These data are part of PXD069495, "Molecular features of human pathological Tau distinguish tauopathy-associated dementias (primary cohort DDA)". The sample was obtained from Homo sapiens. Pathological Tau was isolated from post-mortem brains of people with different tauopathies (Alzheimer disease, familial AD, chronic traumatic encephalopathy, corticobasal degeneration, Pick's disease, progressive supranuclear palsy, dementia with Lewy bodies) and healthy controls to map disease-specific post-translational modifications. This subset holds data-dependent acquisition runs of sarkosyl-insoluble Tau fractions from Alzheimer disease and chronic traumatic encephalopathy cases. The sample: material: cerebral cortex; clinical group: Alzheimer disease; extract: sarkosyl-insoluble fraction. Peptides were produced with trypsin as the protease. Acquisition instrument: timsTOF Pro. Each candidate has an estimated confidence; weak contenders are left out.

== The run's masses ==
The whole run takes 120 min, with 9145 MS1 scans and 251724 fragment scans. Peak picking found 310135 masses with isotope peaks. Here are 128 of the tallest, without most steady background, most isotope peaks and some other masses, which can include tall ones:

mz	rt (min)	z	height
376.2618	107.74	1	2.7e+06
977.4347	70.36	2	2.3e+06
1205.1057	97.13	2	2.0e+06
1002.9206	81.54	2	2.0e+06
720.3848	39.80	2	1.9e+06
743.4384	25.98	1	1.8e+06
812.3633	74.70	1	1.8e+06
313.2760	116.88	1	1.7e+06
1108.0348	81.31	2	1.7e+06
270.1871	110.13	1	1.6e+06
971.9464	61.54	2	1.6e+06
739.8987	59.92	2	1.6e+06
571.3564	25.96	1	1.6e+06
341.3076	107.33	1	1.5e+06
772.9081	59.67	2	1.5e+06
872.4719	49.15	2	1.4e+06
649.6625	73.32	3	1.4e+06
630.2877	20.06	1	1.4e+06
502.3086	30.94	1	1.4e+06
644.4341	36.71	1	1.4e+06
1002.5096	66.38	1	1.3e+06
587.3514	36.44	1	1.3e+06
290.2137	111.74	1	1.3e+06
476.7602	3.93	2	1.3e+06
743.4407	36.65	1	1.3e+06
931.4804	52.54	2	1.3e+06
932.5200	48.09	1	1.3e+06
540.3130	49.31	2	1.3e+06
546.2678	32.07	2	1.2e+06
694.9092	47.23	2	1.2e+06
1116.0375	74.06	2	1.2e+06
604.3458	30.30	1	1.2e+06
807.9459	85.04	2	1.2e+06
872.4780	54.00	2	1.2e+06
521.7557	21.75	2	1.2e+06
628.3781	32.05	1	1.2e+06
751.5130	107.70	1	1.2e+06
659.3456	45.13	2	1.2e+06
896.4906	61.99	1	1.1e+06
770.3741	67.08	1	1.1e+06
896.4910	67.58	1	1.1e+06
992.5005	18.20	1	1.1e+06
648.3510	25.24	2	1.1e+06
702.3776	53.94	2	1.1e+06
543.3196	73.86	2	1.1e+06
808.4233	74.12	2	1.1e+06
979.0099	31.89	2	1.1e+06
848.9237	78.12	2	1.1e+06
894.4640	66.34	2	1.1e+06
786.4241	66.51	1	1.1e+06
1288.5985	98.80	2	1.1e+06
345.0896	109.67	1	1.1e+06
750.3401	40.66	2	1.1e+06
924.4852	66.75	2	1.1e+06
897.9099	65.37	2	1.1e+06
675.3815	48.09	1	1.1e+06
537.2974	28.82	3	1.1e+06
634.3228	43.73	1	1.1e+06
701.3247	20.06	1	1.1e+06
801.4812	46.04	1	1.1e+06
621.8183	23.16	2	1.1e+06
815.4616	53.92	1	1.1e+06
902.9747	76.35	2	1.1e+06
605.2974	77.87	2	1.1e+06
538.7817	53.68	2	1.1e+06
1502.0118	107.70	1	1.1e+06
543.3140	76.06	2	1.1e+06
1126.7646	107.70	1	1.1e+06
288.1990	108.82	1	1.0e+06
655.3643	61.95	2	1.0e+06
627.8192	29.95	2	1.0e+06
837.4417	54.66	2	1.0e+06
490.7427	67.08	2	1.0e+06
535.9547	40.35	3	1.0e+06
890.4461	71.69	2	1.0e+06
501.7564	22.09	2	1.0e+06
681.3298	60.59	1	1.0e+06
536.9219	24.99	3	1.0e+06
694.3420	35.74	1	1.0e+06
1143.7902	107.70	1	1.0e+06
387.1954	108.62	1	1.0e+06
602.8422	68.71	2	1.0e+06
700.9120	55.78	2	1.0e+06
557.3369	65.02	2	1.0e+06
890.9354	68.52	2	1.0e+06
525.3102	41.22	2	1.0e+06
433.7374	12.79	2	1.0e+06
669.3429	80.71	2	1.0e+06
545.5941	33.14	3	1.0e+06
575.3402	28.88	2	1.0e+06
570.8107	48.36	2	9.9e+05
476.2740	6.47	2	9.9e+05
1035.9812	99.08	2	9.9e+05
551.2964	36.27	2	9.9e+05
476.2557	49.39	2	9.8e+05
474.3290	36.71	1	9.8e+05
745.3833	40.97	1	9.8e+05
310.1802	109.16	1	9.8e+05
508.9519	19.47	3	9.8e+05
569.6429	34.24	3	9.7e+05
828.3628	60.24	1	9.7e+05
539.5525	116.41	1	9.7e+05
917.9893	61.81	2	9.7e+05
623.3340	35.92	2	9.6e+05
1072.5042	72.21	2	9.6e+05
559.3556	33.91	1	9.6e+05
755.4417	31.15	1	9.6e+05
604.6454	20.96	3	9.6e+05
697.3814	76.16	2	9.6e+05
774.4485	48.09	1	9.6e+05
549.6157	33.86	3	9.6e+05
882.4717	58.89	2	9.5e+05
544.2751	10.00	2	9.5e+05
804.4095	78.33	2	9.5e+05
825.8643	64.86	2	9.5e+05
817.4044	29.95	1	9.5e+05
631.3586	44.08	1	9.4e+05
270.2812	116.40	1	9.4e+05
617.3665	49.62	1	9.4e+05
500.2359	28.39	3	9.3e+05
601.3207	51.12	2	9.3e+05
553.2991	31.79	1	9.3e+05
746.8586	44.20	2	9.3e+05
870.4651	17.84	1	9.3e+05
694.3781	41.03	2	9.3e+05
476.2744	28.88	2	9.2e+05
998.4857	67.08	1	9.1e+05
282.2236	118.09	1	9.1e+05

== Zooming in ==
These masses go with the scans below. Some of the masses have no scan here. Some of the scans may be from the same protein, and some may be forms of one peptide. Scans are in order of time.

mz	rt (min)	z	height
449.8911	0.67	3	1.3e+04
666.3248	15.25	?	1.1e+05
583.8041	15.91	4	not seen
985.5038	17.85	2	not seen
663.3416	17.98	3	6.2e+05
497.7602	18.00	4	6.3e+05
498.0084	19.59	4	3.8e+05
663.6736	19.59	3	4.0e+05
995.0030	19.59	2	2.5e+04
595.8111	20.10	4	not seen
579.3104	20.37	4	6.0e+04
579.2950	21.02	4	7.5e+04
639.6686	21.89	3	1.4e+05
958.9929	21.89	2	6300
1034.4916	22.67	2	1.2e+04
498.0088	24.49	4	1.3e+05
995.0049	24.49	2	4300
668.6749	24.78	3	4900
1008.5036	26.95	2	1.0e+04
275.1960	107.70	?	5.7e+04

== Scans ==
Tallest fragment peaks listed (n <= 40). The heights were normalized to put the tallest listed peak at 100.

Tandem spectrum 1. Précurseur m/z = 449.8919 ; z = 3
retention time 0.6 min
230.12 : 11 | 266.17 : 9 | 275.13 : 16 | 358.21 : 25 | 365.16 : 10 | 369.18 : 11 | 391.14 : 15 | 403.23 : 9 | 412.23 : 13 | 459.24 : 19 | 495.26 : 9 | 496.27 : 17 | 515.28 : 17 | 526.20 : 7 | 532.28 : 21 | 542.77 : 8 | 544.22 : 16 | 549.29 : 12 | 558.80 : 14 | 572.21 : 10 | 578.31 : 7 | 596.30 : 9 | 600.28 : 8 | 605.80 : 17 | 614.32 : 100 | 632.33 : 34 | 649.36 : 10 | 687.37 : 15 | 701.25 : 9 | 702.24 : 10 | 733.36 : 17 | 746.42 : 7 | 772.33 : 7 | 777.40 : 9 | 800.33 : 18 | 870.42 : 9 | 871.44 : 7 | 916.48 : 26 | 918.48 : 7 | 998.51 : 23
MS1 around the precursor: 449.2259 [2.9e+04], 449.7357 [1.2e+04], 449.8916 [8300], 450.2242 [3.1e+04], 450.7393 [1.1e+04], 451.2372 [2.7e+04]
Candidate sequences:
* C[Propionamide]GSLGNIHHKPGG: near certain
Peak assignments: 358.21 -> y4+, 632.33 -> y6+, 916.48 -> y9+, 515.28 -> y10++, 558.80 -> y11++

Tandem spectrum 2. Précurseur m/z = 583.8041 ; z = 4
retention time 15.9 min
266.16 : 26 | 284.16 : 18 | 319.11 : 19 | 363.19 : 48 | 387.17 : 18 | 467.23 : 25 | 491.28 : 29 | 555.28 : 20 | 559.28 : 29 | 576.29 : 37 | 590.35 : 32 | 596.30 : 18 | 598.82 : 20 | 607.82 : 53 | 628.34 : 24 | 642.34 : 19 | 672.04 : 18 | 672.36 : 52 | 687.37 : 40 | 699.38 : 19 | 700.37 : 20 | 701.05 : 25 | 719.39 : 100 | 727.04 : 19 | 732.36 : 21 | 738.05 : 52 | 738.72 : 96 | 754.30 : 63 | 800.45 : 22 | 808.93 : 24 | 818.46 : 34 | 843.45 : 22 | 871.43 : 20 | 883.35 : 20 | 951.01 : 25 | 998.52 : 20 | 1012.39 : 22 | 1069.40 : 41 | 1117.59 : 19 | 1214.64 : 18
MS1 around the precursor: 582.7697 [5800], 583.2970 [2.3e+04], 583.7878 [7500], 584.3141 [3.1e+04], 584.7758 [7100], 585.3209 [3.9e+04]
Candidate sequences:
* C[Propionamide]GSLGNIHHKPGGGQVEVKSEK: near certain
Peak assignments: 363.19 -> y3+, 491.28 -> y4+, 590.35 -> y5+, 719.39 -> y6+, 818.46 -> y7+, 1117.59 -> y11+, 1214.64 -> y12+, 607.82 -> y12++, 808.93 -> y15++, 951.01 -> y18++, 672.04 -> y19+++, 701.05 -> y20+++, 319.11 -> b3+, 800.45 -> y7-H2O+, 598.82 -> y12-H2O++, 266.16 -> int(HK)

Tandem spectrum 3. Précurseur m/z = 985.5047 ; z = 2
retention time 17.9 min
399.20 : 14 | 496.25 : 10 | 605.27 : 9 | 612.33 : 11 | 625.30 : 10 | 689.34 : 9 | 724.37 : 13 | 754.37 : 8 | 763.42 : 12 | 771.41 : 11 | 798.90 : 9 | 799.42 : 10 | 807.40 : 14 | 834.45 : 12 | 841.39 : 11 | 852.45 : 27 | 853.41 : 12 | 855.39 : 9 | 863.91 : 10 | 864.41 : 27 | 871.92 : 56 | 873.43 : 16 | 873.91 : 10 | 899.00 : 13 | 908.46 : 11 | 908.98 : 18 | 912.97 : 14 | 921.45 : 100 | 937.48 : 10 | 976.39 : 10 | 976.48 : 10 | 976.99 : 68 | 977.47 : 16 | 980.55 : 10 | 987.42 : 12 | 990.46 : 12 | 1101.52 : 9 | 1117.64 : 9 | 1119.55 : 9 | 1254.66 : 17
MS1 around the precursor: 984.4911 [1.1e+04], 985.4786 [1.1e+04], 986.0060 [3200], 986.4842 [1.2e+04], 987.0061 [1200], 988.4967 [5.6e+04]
Candidate sequences: unidentified

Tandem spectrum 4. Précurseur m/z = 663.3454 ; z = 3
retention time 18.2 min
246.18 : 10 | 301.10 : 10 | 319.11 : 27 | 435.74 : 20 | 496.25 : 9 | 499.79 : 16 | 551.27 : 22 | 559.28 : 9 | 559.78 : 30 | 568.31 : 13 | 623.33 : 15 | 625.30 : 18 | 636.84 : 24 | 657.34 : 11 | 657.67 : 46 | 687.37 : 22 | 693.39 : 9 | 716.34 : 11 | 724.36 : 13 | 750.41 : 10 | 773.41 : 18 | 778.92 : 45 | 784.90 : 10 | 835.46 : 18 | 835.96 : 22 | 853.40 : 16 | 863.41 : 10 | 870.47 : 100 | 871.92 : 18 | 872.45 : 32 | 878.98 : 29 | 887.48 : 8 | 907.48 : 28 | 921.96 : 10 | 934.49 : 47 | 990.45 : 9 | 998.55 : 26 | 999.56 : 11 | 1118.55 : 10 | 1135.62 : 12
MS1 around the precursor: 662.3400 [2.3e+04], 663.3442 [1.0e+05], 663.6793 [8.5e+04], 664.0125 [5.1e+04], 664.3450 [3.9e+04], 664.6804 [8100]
Compared with scan 2, this peptide measures about 344.17 Da lighter. The peaks in common include that scan's b3+. Moved by the same mass, divided by the ion's charge: that scan's y5+ to 246.18 (y2+ here), y11+ to 773.41 (y8+ here), y12+ to 870.47 (y9+ here), y12++ to 435.74 (y9++ here), y15++ to 636.84 (y12++ here).
Candidate sequences:
* C[Propionamide]GSLGNIHHKPGGGQVEVK: near certain
Peak assignments: 246.18 -> y2+, 773.41 -> y8+, 870.47 -> y9+, 435.74 -> y9++, 499.79 -> y10++, 1135.62 -> y11+, 568.31 -> y11++, 636.84 -> y12++, 693.39 -> y13++, 750.41 -> y14++, 778.92 -> y15++, 835.46 -> y16++, 878.98 -> y17++, 907.48 -> y18++, 319.11 -> b3+, 716.34 -> b7+, 853.40 -> b8+, 990.45 -> b9+, 1118.55 -> b10+, 559.78 -> b10++, 871.92 -> b17++, 301.10 -> b3-H2O+, 551.27 -> b10-NH3++, 863.41 -> b17-NH3++, 657.34 -> precursor-H2O+++, 657.67 -> precursor-NH3+++, 496.25 -> int(PGGGQV), 835.96 -> y16++ iso1

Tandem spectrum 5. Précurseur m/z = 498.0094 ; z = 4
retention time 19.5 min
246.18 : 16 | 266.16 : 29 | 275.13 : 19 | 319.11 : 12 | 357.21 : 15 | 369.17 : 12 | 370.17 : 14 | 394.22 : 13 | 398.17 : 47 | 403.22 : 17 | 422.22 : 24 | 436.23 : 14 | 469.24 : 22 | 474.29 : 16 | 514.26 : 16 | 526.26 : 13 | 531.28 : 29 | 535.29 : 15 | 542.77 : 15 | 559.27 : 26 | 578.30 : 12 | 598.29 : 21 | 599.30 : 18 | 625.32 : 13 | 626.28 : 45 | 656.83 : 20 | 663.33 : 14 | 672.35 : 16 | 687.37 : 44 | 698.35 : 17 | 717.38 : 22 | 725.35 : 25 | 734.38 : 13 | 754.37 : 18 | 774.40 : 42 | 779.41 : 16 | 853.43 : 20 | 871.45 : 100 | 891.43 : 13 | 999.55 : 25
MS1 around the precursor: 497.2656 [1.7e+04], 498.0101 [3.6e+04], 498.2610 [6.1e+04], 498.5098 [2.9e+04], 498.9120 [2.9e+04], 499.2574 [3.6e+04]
Compared with scan 4, the neutral mass is about 0.99 Da heavier. Recurring here: scan 4's b3+ and y2+. Shifted by that mass, divided by the ion's charge: that scan's y8+ to 774.40, y9+ to 871.45, y9++ to 436.23, y15++ to 779.41.
Candidate sequences:
* C[Propionamide]GSLGNIHHKPGGGQ[Deamidated]VEVK: very likely
Peak assignments: 246.18 -> y2+, 474.29 -> y4+, 717.38 -> y7+, 774.40 -> y8+, 871.45 -> y9+, 436.23 -> y9++, 999.55 -> y10+, 779.41 -> y15++, 319.11 -> b3+, 357.21 -> y3-H2O+, 599.30 -> b11-H2O++, 656.83 -> b13-NH3++, 398.17 -> int(PGGGQ[Deamidated]), 403.22 -> int(HHK), 422.22 -> int(GNIH)

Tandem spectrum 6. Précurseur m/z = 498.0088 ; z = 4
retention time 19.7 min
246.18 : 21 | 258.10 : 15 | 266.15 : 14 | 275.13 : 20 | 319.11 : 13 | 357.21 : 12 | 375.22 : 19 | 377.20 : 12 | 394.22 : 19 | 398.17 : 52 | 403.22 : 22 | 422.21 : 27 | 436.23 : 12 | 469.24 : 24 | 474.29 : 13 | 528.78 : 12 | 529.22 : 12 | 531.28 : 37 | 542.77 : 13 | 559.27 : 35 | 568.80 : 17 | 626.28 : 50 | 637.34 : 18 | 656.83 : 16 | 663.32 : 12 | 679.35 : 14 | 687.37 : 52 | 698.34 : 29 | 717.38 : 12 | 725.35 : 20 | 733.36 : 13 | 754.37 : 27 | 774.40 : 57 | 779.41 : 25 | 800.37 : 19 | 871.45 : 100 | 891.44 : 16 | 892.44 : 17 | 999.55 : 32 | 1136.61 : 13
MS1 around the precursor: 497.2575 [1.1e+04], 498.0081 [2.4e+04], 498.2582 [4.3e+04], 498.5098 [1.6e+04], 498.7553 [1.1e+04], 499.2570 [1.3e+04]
Same precursor as scan 5 and at about the same time. The peaks in common include scan 5's y2+, y4+, y7+, y8+, y9+, y9++, y10+ and y15++.
Candidate sequences:
* C[Propionamide]GSLGNIHHKPGGGQ[Deamidated]VEVK: very likely
Peak assignments: 246.18 -> y2+, 375.22 -> y3+, 474.29 -> y4+, 717.38 -> y7+, 774.40 -> y8+, 871.45 -> y9+, 436.23 -> y9++, 999.55 -> y10+, 1136.61 -> y11+, 568.80 -> y11++, 637.34 -> y12++, 779.41 -> y15++, 319.11 -> b3+, 357.21 -> y3-H2O+, 656.83 -> b13-NH3++, 275.13 -> int(HH), 398.17 -> int(PGGGQ[Deamidated]), 403.22 -> int(HHK), 422.21 -> int(GNIH)

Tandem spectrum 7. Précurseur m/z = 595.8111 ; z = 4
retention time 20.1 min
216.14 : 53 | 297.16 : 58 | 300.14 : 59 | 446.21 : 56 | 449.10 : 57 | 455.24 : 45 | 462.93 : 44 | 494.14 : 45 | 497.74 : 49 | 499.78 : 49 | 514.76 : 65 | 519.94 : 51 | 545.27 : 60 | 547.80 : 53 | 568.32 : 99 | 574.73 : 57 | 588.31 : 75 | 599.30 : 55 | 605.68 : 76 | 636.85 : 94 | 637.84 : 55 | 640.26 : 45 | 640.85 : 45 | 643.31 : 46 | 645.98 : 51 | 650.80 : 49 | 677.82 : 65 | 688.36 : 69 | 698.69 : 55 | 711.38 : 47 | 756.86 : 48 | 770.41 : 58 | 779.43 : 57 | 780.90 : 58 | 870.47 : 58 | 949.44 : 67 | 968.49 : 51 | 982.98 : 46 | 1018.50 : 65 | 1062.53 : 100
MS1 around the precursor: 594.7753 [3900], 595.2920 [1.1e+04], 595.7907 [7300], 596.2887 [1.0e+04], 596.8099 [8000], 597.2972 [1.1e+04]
Candidate sequences:
* VTSKC[Trioxidation]GSLGNIHHKPGGGQVEVK: long shot
Peak assignments: 870.47 -> y9+, 499.78 -> y10++, 568.32 -> y11++, 636.85 -> y12++, 982.98 -> y19++, 770.41 -> y15-NH3++

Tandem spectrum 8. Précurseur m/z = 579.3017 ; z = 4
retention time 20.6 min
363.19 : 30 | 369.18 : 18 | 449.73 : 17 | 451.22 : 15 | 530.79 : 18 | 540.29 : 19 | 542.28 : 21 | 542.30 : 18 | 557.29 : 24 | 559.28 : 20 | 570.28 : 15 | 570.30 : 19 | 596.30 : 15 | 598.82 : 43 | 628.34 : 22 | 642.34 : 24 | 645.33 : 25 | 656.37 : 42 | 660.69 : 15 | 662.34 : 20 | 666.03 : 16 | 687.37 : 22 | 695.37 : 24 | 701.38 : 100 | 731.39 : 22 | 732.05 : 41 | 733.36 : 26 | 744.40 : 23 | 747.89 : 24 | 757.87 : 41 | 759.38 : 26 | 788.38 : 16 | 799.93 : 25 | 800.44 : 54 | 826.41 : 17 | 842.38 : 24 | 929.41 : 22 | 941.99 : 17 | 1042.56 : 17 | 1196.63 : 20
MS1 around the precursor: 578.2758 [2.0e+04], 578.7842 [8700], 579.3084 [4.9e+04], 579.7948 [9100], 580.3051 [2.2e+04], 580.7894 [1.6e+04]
Candidate sequences:
* C[Propionamide]GSLGNIHHKPGGGQVE[Dehydrated]VKSEK: long shot
Peak assignments: 363.19 -> y3+, 701.38 -> y6+, 1042.56 -> y10+, 1196.63 -> y12+, 598.82 -> y12++, 731.39 -> y14++, 799.93 -> y15++, 941.99 -> y18++, 628.34 -> y18+++, 666.03 -> y19+++, 757.87 -> b15++

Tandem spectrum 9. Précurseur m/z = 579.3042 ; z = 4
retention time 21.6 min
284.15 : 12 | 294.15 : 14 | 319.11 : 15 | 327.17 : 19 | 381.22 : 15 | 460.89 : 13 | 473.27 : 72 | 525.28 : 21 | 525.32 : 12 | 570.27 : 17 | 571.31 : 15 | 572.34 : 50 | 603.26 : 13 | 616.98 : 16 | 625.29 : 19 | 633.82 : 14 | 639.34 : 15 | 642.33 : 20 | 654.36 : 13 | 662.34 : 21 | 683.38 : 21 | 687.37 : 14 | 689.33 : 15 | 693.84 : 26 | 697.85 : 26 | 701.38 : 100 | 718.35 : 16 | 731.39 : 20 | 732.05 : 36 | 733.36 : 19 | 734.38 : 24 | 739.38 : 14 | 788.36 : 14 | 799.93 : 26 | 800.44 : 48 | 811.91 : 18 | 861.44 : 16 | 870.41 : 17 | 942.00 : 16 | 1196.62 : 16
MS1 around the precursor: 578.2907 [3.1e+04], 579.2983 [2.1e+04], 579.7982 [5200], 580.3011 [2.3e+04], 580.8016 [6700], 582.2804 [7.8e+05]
Candidate sequences:
* C[Propionamide]GSLGNIHHKPGGGQVEVKS[Dehydrated]EK: long shot
* C[Propionamide]GSLGNIHHKPGGGQVEVKSE[Dehydrated]K: long shot
The peaks do not settle the modification site.
Peak assignments (best match): 473.27 -> y4+, 572.34 -> y5+, 701.38 -> y6+, 800.44 -> y7+, 1196.62 -> y12+, 731.39 -> y14++, 799.93 -> y15++, 571.31 -> y16+++, 942.00 -> y18++, 603.26 -> b6+, 693.84 -> b14++, 327.17 -> y3-H2O+, 683.38 -> y6-H2O+, 654.36 -> y13-NH3++

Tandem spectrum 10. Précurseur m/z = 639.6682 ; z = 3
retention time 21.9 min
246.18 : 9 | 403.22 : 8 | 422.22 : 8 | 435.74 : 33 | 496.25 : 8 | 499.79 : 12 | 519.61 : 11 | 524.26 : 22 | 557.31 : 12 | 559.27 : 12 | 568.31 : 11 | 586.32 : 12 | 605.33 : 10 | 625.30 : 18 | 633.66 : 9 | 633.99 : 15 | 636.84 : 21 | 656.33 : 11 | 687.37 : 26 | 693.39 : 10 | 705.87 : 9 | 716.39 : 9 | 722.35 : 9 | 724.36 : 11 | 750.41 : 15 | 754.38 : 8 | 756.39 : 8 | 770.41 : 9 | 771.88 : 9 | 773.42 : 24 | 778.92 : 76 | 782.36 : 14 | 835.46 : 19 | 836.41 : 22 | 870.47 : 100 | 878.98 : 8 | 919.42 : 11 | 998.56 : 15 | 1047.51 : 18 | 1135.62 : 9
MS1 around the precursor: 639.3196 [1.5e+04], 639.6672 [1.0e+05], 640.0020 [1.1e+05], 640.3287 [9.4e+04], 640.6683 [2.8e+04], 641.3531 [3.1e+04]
Compared with scan 4, this peptide measures about 71.03 Da lighter. Shared peaks include scan 4's y11+, y11++, y12++, y13++, y14++, y15++, y16++ and y17++. Shifted by that mass, divided by the ion's charge: scan 4's b8+ to 782.36, b9+ to 919.42, b10+ to 1047.51, b10++ to 524.26, b17++ to 836.41.
Candidate sequences:
* CGSLGNIHHKPGGGQVEVK: near certain
Peak assignments: 246.18 -> y2+, 716.39 -> y7+, 773.42 -> y8+, 870.47 -> y9+, 435.74 -> y9++, 998.56 -> y10+, 499.79 -> y10++, 1135.62 -> y11+, 568.31 -> y11++, 636.84 -> y12++, 693.39 -> y13++, 750.41 -> y14++, 778.92 -> y15++, 835.46 -> y16++, 557.31 -> y16+++, 878.98 -> y17++, 586.32 -> y17+++, 605.33 -> y18+++, 782.36 -> b8+, 919.42 -> b9+, 1047.51 -> b10+, 524.26 -> b10++, 722.35 -> b15++, 771.88 -> b16++, 836.41 -> b17++, 756.39 -> y8-NH3+, 770.41 -> y15-NH3++, 633.66 -> precursor-H2O+++, 633.99 -> precursor-NH3+++, 403.22 -> int(HHK), 422.22 -> int(GNIH), 496.25 -> int(PGGGQV)

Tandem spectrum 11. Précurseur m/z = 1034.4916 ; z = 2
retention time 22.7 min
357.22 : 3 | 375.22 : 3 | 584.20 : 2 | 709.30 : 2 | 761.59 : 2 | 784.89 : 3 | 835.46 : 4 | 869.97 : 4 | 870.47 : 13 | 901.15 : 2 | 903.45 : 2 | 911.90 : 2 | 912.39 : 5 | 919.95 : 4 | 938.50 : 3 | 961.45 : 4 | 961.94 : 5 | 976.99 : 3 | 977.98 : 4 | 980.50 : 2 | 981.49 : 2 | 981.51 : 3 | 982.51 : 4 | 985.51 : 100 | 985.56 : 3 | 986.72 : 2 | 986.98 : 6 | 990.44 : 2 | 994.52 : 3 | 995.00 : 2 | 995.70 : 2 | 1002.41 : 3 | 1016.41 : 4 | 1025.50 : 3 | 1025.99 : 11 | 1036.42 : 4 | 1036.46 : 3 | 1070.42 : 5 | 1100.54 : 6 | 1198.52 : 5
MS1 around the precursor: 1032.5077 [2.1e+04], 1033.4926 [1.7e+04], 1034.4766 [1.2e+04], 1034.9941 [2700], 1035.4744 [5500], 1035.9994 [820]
Against scan 4, this peptide measures about 79.95 Da heavier. Shared peaks include that scan's y9+ and y16++. Shifted by that mass, divided by the ion's charge: that scan's b9+ to 1070.42, b10+ to 1198.52, b17++ to 911.90.
Candidate sequences:
* C[Propionamide]GS[Phospho]LGNIHHKPGGGQVEVK: likely
Peak assignments: 375.22 -> y3+, 870.47 -> y9+, 835.46 -> y16++, 1070.42 -> b9+, 1198.52 -> b10+, 911.90 -> b17++, 961.45 -> b18++, 357.22 -> y3-H2O+, 869.97 -> y17-H3PO4++, 1100.54 -> b10-H3PO4+, 985.51 -> precursor-H3PO4++, 1025.50 -> precursor-H2O++, 1025.99 -> precursor-NH3++, 912.39 -> b17++ iso1

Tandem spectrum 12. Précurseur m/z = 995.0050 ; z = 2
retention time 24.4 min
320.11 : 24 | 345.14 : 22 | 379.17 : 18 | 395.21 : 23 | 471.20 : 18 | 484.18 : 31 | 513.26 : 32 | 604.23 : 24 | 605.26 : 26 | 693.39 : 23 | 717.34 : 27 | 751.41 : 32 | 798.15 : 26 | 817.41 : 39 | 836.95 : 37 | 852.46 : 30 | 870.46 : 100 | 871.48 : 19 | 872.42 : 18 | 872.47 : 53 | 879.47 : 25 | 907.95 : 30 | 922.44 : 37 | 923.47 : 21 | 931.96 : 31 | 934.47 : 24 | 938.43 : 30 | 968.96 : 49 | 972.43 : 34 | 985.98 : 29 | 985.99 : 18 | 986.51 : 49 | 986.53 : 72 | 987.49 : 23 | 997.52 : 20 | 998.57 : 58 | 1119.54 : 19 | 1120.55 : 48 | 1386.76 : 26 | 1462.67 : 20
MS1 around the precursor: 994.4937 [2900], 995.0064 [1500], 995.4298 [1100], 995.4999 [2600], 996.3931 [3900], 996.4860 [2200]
Against scan 4, the neutral mass is about 0.98 Da heavier. Recurring here: scan 4's y9+ and y13++. Shifted by that mass, divided by the ion's charge: that scan's b10+ to 1119.54, b17++ to 872.42, y17++ to 879.47.
Candidate sequences:
* C[Propionamide]GSLGN[Deamidated]IHHKPGGGQVEVK: toss-up
Peak assignments: 870.46 -> y9+, 998.57 -> y10+, 693.39 -> y13++, 879.47 -> y17++, 604.23 -> b6+, 1119.54 -> b10+, 872.42 -> b17++, 852.46 -> y9-H2O+, 471.20 -> b5-H2O+, 985.99 -> precursor-H2O++, 986.51 -> precursor-NH3++

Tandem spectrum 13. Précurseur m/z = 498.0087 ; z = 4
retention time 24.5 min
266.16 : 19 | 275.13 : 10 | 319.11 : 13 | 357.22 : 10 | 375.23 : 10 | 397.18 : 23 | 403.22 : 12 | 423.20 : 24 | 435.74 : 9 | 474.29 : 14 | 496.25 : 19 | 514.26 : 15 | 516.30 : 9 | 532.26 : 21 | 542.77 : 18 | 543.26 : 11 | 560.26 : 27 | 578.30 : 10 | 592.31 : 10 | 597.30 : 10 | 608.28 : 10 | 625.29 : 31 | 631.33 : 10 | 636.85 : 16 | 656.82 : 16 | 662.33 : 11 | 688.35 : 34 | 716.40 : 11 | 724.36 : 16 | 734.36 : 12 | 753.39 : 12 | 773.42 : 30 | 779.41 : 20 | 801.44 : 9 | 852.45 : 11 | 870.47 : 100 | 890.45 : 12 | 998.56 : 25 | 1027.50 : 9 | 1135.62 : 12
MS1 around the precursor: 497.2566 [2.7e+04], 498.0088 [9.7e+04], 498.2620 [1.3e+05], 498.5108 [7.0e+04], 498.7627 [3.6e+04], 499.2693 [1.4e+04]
The same precursor as scan 6, but 5 min later. A modification may sit on another residue here, which would move the fragments between the two sites. Shared peaks include that scan's b3+, y3+, y4+ and y15++.
Candidate sequences:
* C[Propionamide]GSLGN[Deamidated]IHHKPGGGQVEVK: likely
* C[Propionamide]GSLGNIHHKPGGGQVEVK with an M+1 precursor: long shot
The 1 Da shift has two readings: isotope or deamidation.
Peak assignments (best match): 375.23 -> y3+, 474.29 -> y4+, 716.40 -> y7+, 773.42 -> y8+, 870.47 -> y9+, 435.74 -> y9++, 998.56 -> y10+, 1135.62 -> y11+, 636.85 -> y12++, 779.41 -> y15++, 319.11 -> b3+, 357.22 -> y3-H2O+, 852.45 -> y9-H2O+, 656.82 -> b13-H2O++, 266.16 -> int(HK), 275.13 -> int(HH), 397.18 -> int(PGGGQ), 403.22 -> int(HHK), 423.20 -> int(GN[Deamidated]IH), 496.25 -> int(PGGGQV), 516.30 -> int(IHHK)

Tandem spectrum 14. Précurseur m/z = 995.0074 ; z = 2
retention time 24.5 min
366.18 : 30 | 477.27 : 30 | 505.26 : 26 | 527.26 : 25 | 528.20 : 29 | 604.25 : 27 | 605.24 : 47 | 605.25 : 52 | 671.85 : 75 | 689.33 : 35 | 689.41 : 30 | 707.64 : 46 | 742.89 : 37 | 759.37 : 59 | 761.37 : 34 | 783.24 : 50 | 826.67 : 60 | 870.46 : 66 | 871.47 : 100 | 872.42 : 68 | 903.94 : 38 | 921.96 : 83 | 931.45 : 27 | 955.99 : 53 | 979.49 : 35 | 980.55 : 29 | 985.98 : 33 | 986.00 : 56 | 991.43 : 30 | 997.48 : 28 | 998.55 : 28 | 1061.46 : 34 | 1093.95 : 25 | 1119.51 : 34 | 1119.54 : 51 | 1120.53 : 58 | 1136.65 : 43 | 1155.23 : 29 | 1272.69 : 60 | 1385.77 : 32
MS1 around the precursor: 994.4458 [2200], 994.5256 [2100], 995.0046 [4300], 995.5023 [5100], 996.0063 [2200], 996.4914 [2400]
Candidate sequences:
* C[Propionamide]GSLGN[Deamidated]IHHKPGGGQVEVK: very likely
Peak assignments: 1272.69 -> y12+, 1385.77 -> y13+, 604.25 -> b6+, 1119.54 -> b10+, 872.42 -> b17++, 921.96 -> b18++, 986.00 -> precursor-H2O++, 366.18 -> int(N[Deamidated]IH)

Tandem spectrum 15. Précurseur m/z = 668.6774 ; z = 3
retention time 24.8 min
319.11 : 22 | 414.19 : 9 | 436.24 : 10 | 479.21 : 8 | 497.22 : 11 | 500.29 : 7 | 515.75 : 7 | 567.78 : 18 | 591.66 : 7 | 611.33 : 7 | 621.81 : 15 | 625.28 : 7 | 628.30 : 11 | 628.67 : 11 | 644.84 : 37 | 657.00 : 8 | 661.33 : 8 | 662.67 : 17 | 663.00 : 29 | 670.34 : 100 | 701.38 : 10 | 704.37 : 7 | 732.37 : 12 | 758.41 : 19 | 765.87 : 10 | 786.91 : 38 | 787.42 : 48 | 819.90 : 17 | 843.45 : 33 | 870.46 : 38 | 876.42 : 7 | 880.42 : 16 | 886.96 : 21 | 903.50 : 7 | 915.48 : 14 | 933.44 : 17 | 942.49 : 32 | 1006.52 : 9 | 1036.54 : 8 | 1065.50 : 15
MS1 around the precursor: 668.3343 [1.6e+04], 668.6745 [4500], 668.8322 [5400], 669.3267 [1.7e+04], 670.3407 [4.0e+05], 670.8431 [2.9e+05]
Candidate sequences:
* C[Propionamide]GSLGNIHH[Oxidation]KPGGGQVEVK: long shot
* C[Propionamide]GSLGNIH[Oxidation]HKPGGGQVEVK: long shot
* C[Propionamide]GSLGNIHHKP[Oxidation]GGGQVEVK: long shot
The peaks do not settle the modification site.
Peak assignments (best match): 870.46 -> y9+, 644.84 -> y12++, 701.38 -> y13++, 758.41 -> y14++, 786.91 -> y15++, 843.45 -> y16++, 886.96 -> y17++, 915.48 -> y18++, 319.11 -> b3+, 567.78 -> b10++, 765.87 -> b15++, 414.19 -> b4-H2O+, 662.67 -> precursor-H2O+++, 663.00 -> precursor-NH3+++, 787.42 -> y15++ iso1

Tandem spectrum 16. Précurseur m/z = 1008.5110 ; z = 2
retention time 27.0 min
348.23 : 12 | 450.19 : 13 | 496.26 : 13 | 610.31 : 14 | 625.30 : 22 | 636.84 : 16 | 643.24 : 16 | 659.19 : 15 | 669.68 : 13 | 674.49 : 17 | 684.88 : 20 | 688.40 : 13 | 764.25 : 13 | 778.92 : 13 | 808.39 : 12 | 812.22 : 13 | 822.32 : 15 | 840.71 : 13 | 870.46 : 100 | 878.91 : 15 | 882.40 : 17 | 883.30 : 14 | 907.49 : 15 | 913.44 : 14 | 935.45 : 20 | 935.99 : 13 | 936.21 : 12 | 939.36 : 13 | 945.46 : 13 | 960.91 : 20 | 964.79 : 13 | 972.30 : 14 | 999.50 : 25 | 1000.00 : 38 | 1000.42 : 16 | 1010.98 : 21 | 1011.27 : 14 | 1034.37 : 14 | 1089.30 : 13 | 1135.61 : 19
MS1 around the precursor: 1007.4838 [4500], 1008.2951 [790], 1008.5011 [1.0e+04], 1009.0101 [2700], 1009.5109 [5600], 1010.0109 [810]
Candidate sequences:
* [Formyl]-C[Propionamide]GSLGNIHHKPGGGQVEVK: long shot
* C[Propionamide]GS[Formyl]LGNIHHKPGGGQVEVK: long shot
The peaks do not settle the modification site.
Peak assignments (best match): 870.46 -> y9+, 1135.61 -> y11+, 636.84 -> y12++, 778.92 -> y15++, 907.49 -> y18++, 935.45 -> b18++, 684.88 -> y13-NH3++, 999.50 -> precursor-H2O++, 1000.00 -> precursor-NH3++

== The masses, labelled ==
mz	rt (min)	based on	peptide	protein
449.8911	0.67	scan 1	C[Propionamide]GSLGNIHHKPGG	MAPT
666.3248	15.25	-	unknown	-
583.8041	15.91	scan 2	C[Propionamide]GSLGNIHHKPGGGQVEVKSEK	MAPT
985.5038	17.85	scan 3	unknown	-
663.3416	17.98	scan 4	C[Propionamide]GSLGNIHHKPGGGQVEVK	MAPT
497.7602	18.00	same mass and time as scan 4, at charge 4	C[Propionamide]GSLGNIHHKPGGGQVEVK	MAPT
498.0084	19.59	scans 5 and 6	C[Propionamide]GSLGNIHHKPGGGQ[Deamidated]VEVK	MAPT
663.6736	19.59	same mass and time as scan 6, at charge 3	C[Propionamide]GSLGNIHHKPGGGQ[Deamidated]VEVK	MAPT
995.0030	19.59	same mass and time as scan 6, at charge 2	C[Propionamide]GSLGNIHHKPGGGQ[Deamidated]VEVK	MAPT
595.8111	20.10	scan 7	VTSKC[Trioxidation]GSLGNIHHKPGGGQVEVK (only a guess)	MAPT, if the peptide is right
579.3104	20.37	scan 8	C[Propionamide]GSLGNIHHKPGGGQVE[Dehydrated]VKSEK (only a guess)	MAPT, if the peptide is right
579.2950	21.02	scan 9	C[Propionamide]GSLGNIHHKPGGGQVEVKS[Dehydrated]EK (only a guess)	MAPT, if the peptide is right
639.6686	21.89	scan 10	CGSLGNIHHKPGGGQVEVK	MAPT
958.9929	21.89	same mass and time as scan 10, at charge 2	CGSLGNIHHKPGGGQVEVK	MAPT
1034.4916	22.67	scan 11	C[Propionamide]GS[Phospho]LGNIHHKPGGGQVEVK (uncertain)	MAPT, if the peptide is right
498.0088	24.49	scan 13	C[Propionamide]GSLGN[Deamidated]IHHKPGGGQVEVK (uncertain)	MAPT
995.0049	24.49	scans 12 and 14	C[Propionamide]GSLGN[Deamidated]IHHKPGGGQVEVK	MAPT
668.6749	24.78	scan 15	C[Propionamide]GSLGNIHH[Oxidation]KPGGGQVEVK (only a guess)	MAPT, if the peptide is right
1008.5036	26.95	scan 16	[Formyl]-C[Propionamide]GSLGNIHHKPGGGQVEVK (only a guess)	MAPT, if the peptide is right
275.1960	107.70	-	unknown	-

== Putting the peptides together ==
- Scans 1, 2, 4, 5, 6, 10, 13 and 14: 3 peptides of Microtubule-associated protein tau (MAPT, P10636). These scans cover residues 639-660 of its 758 residues. Scans 7, 8, 9, 11, 12, 15 and 16 may belong here too.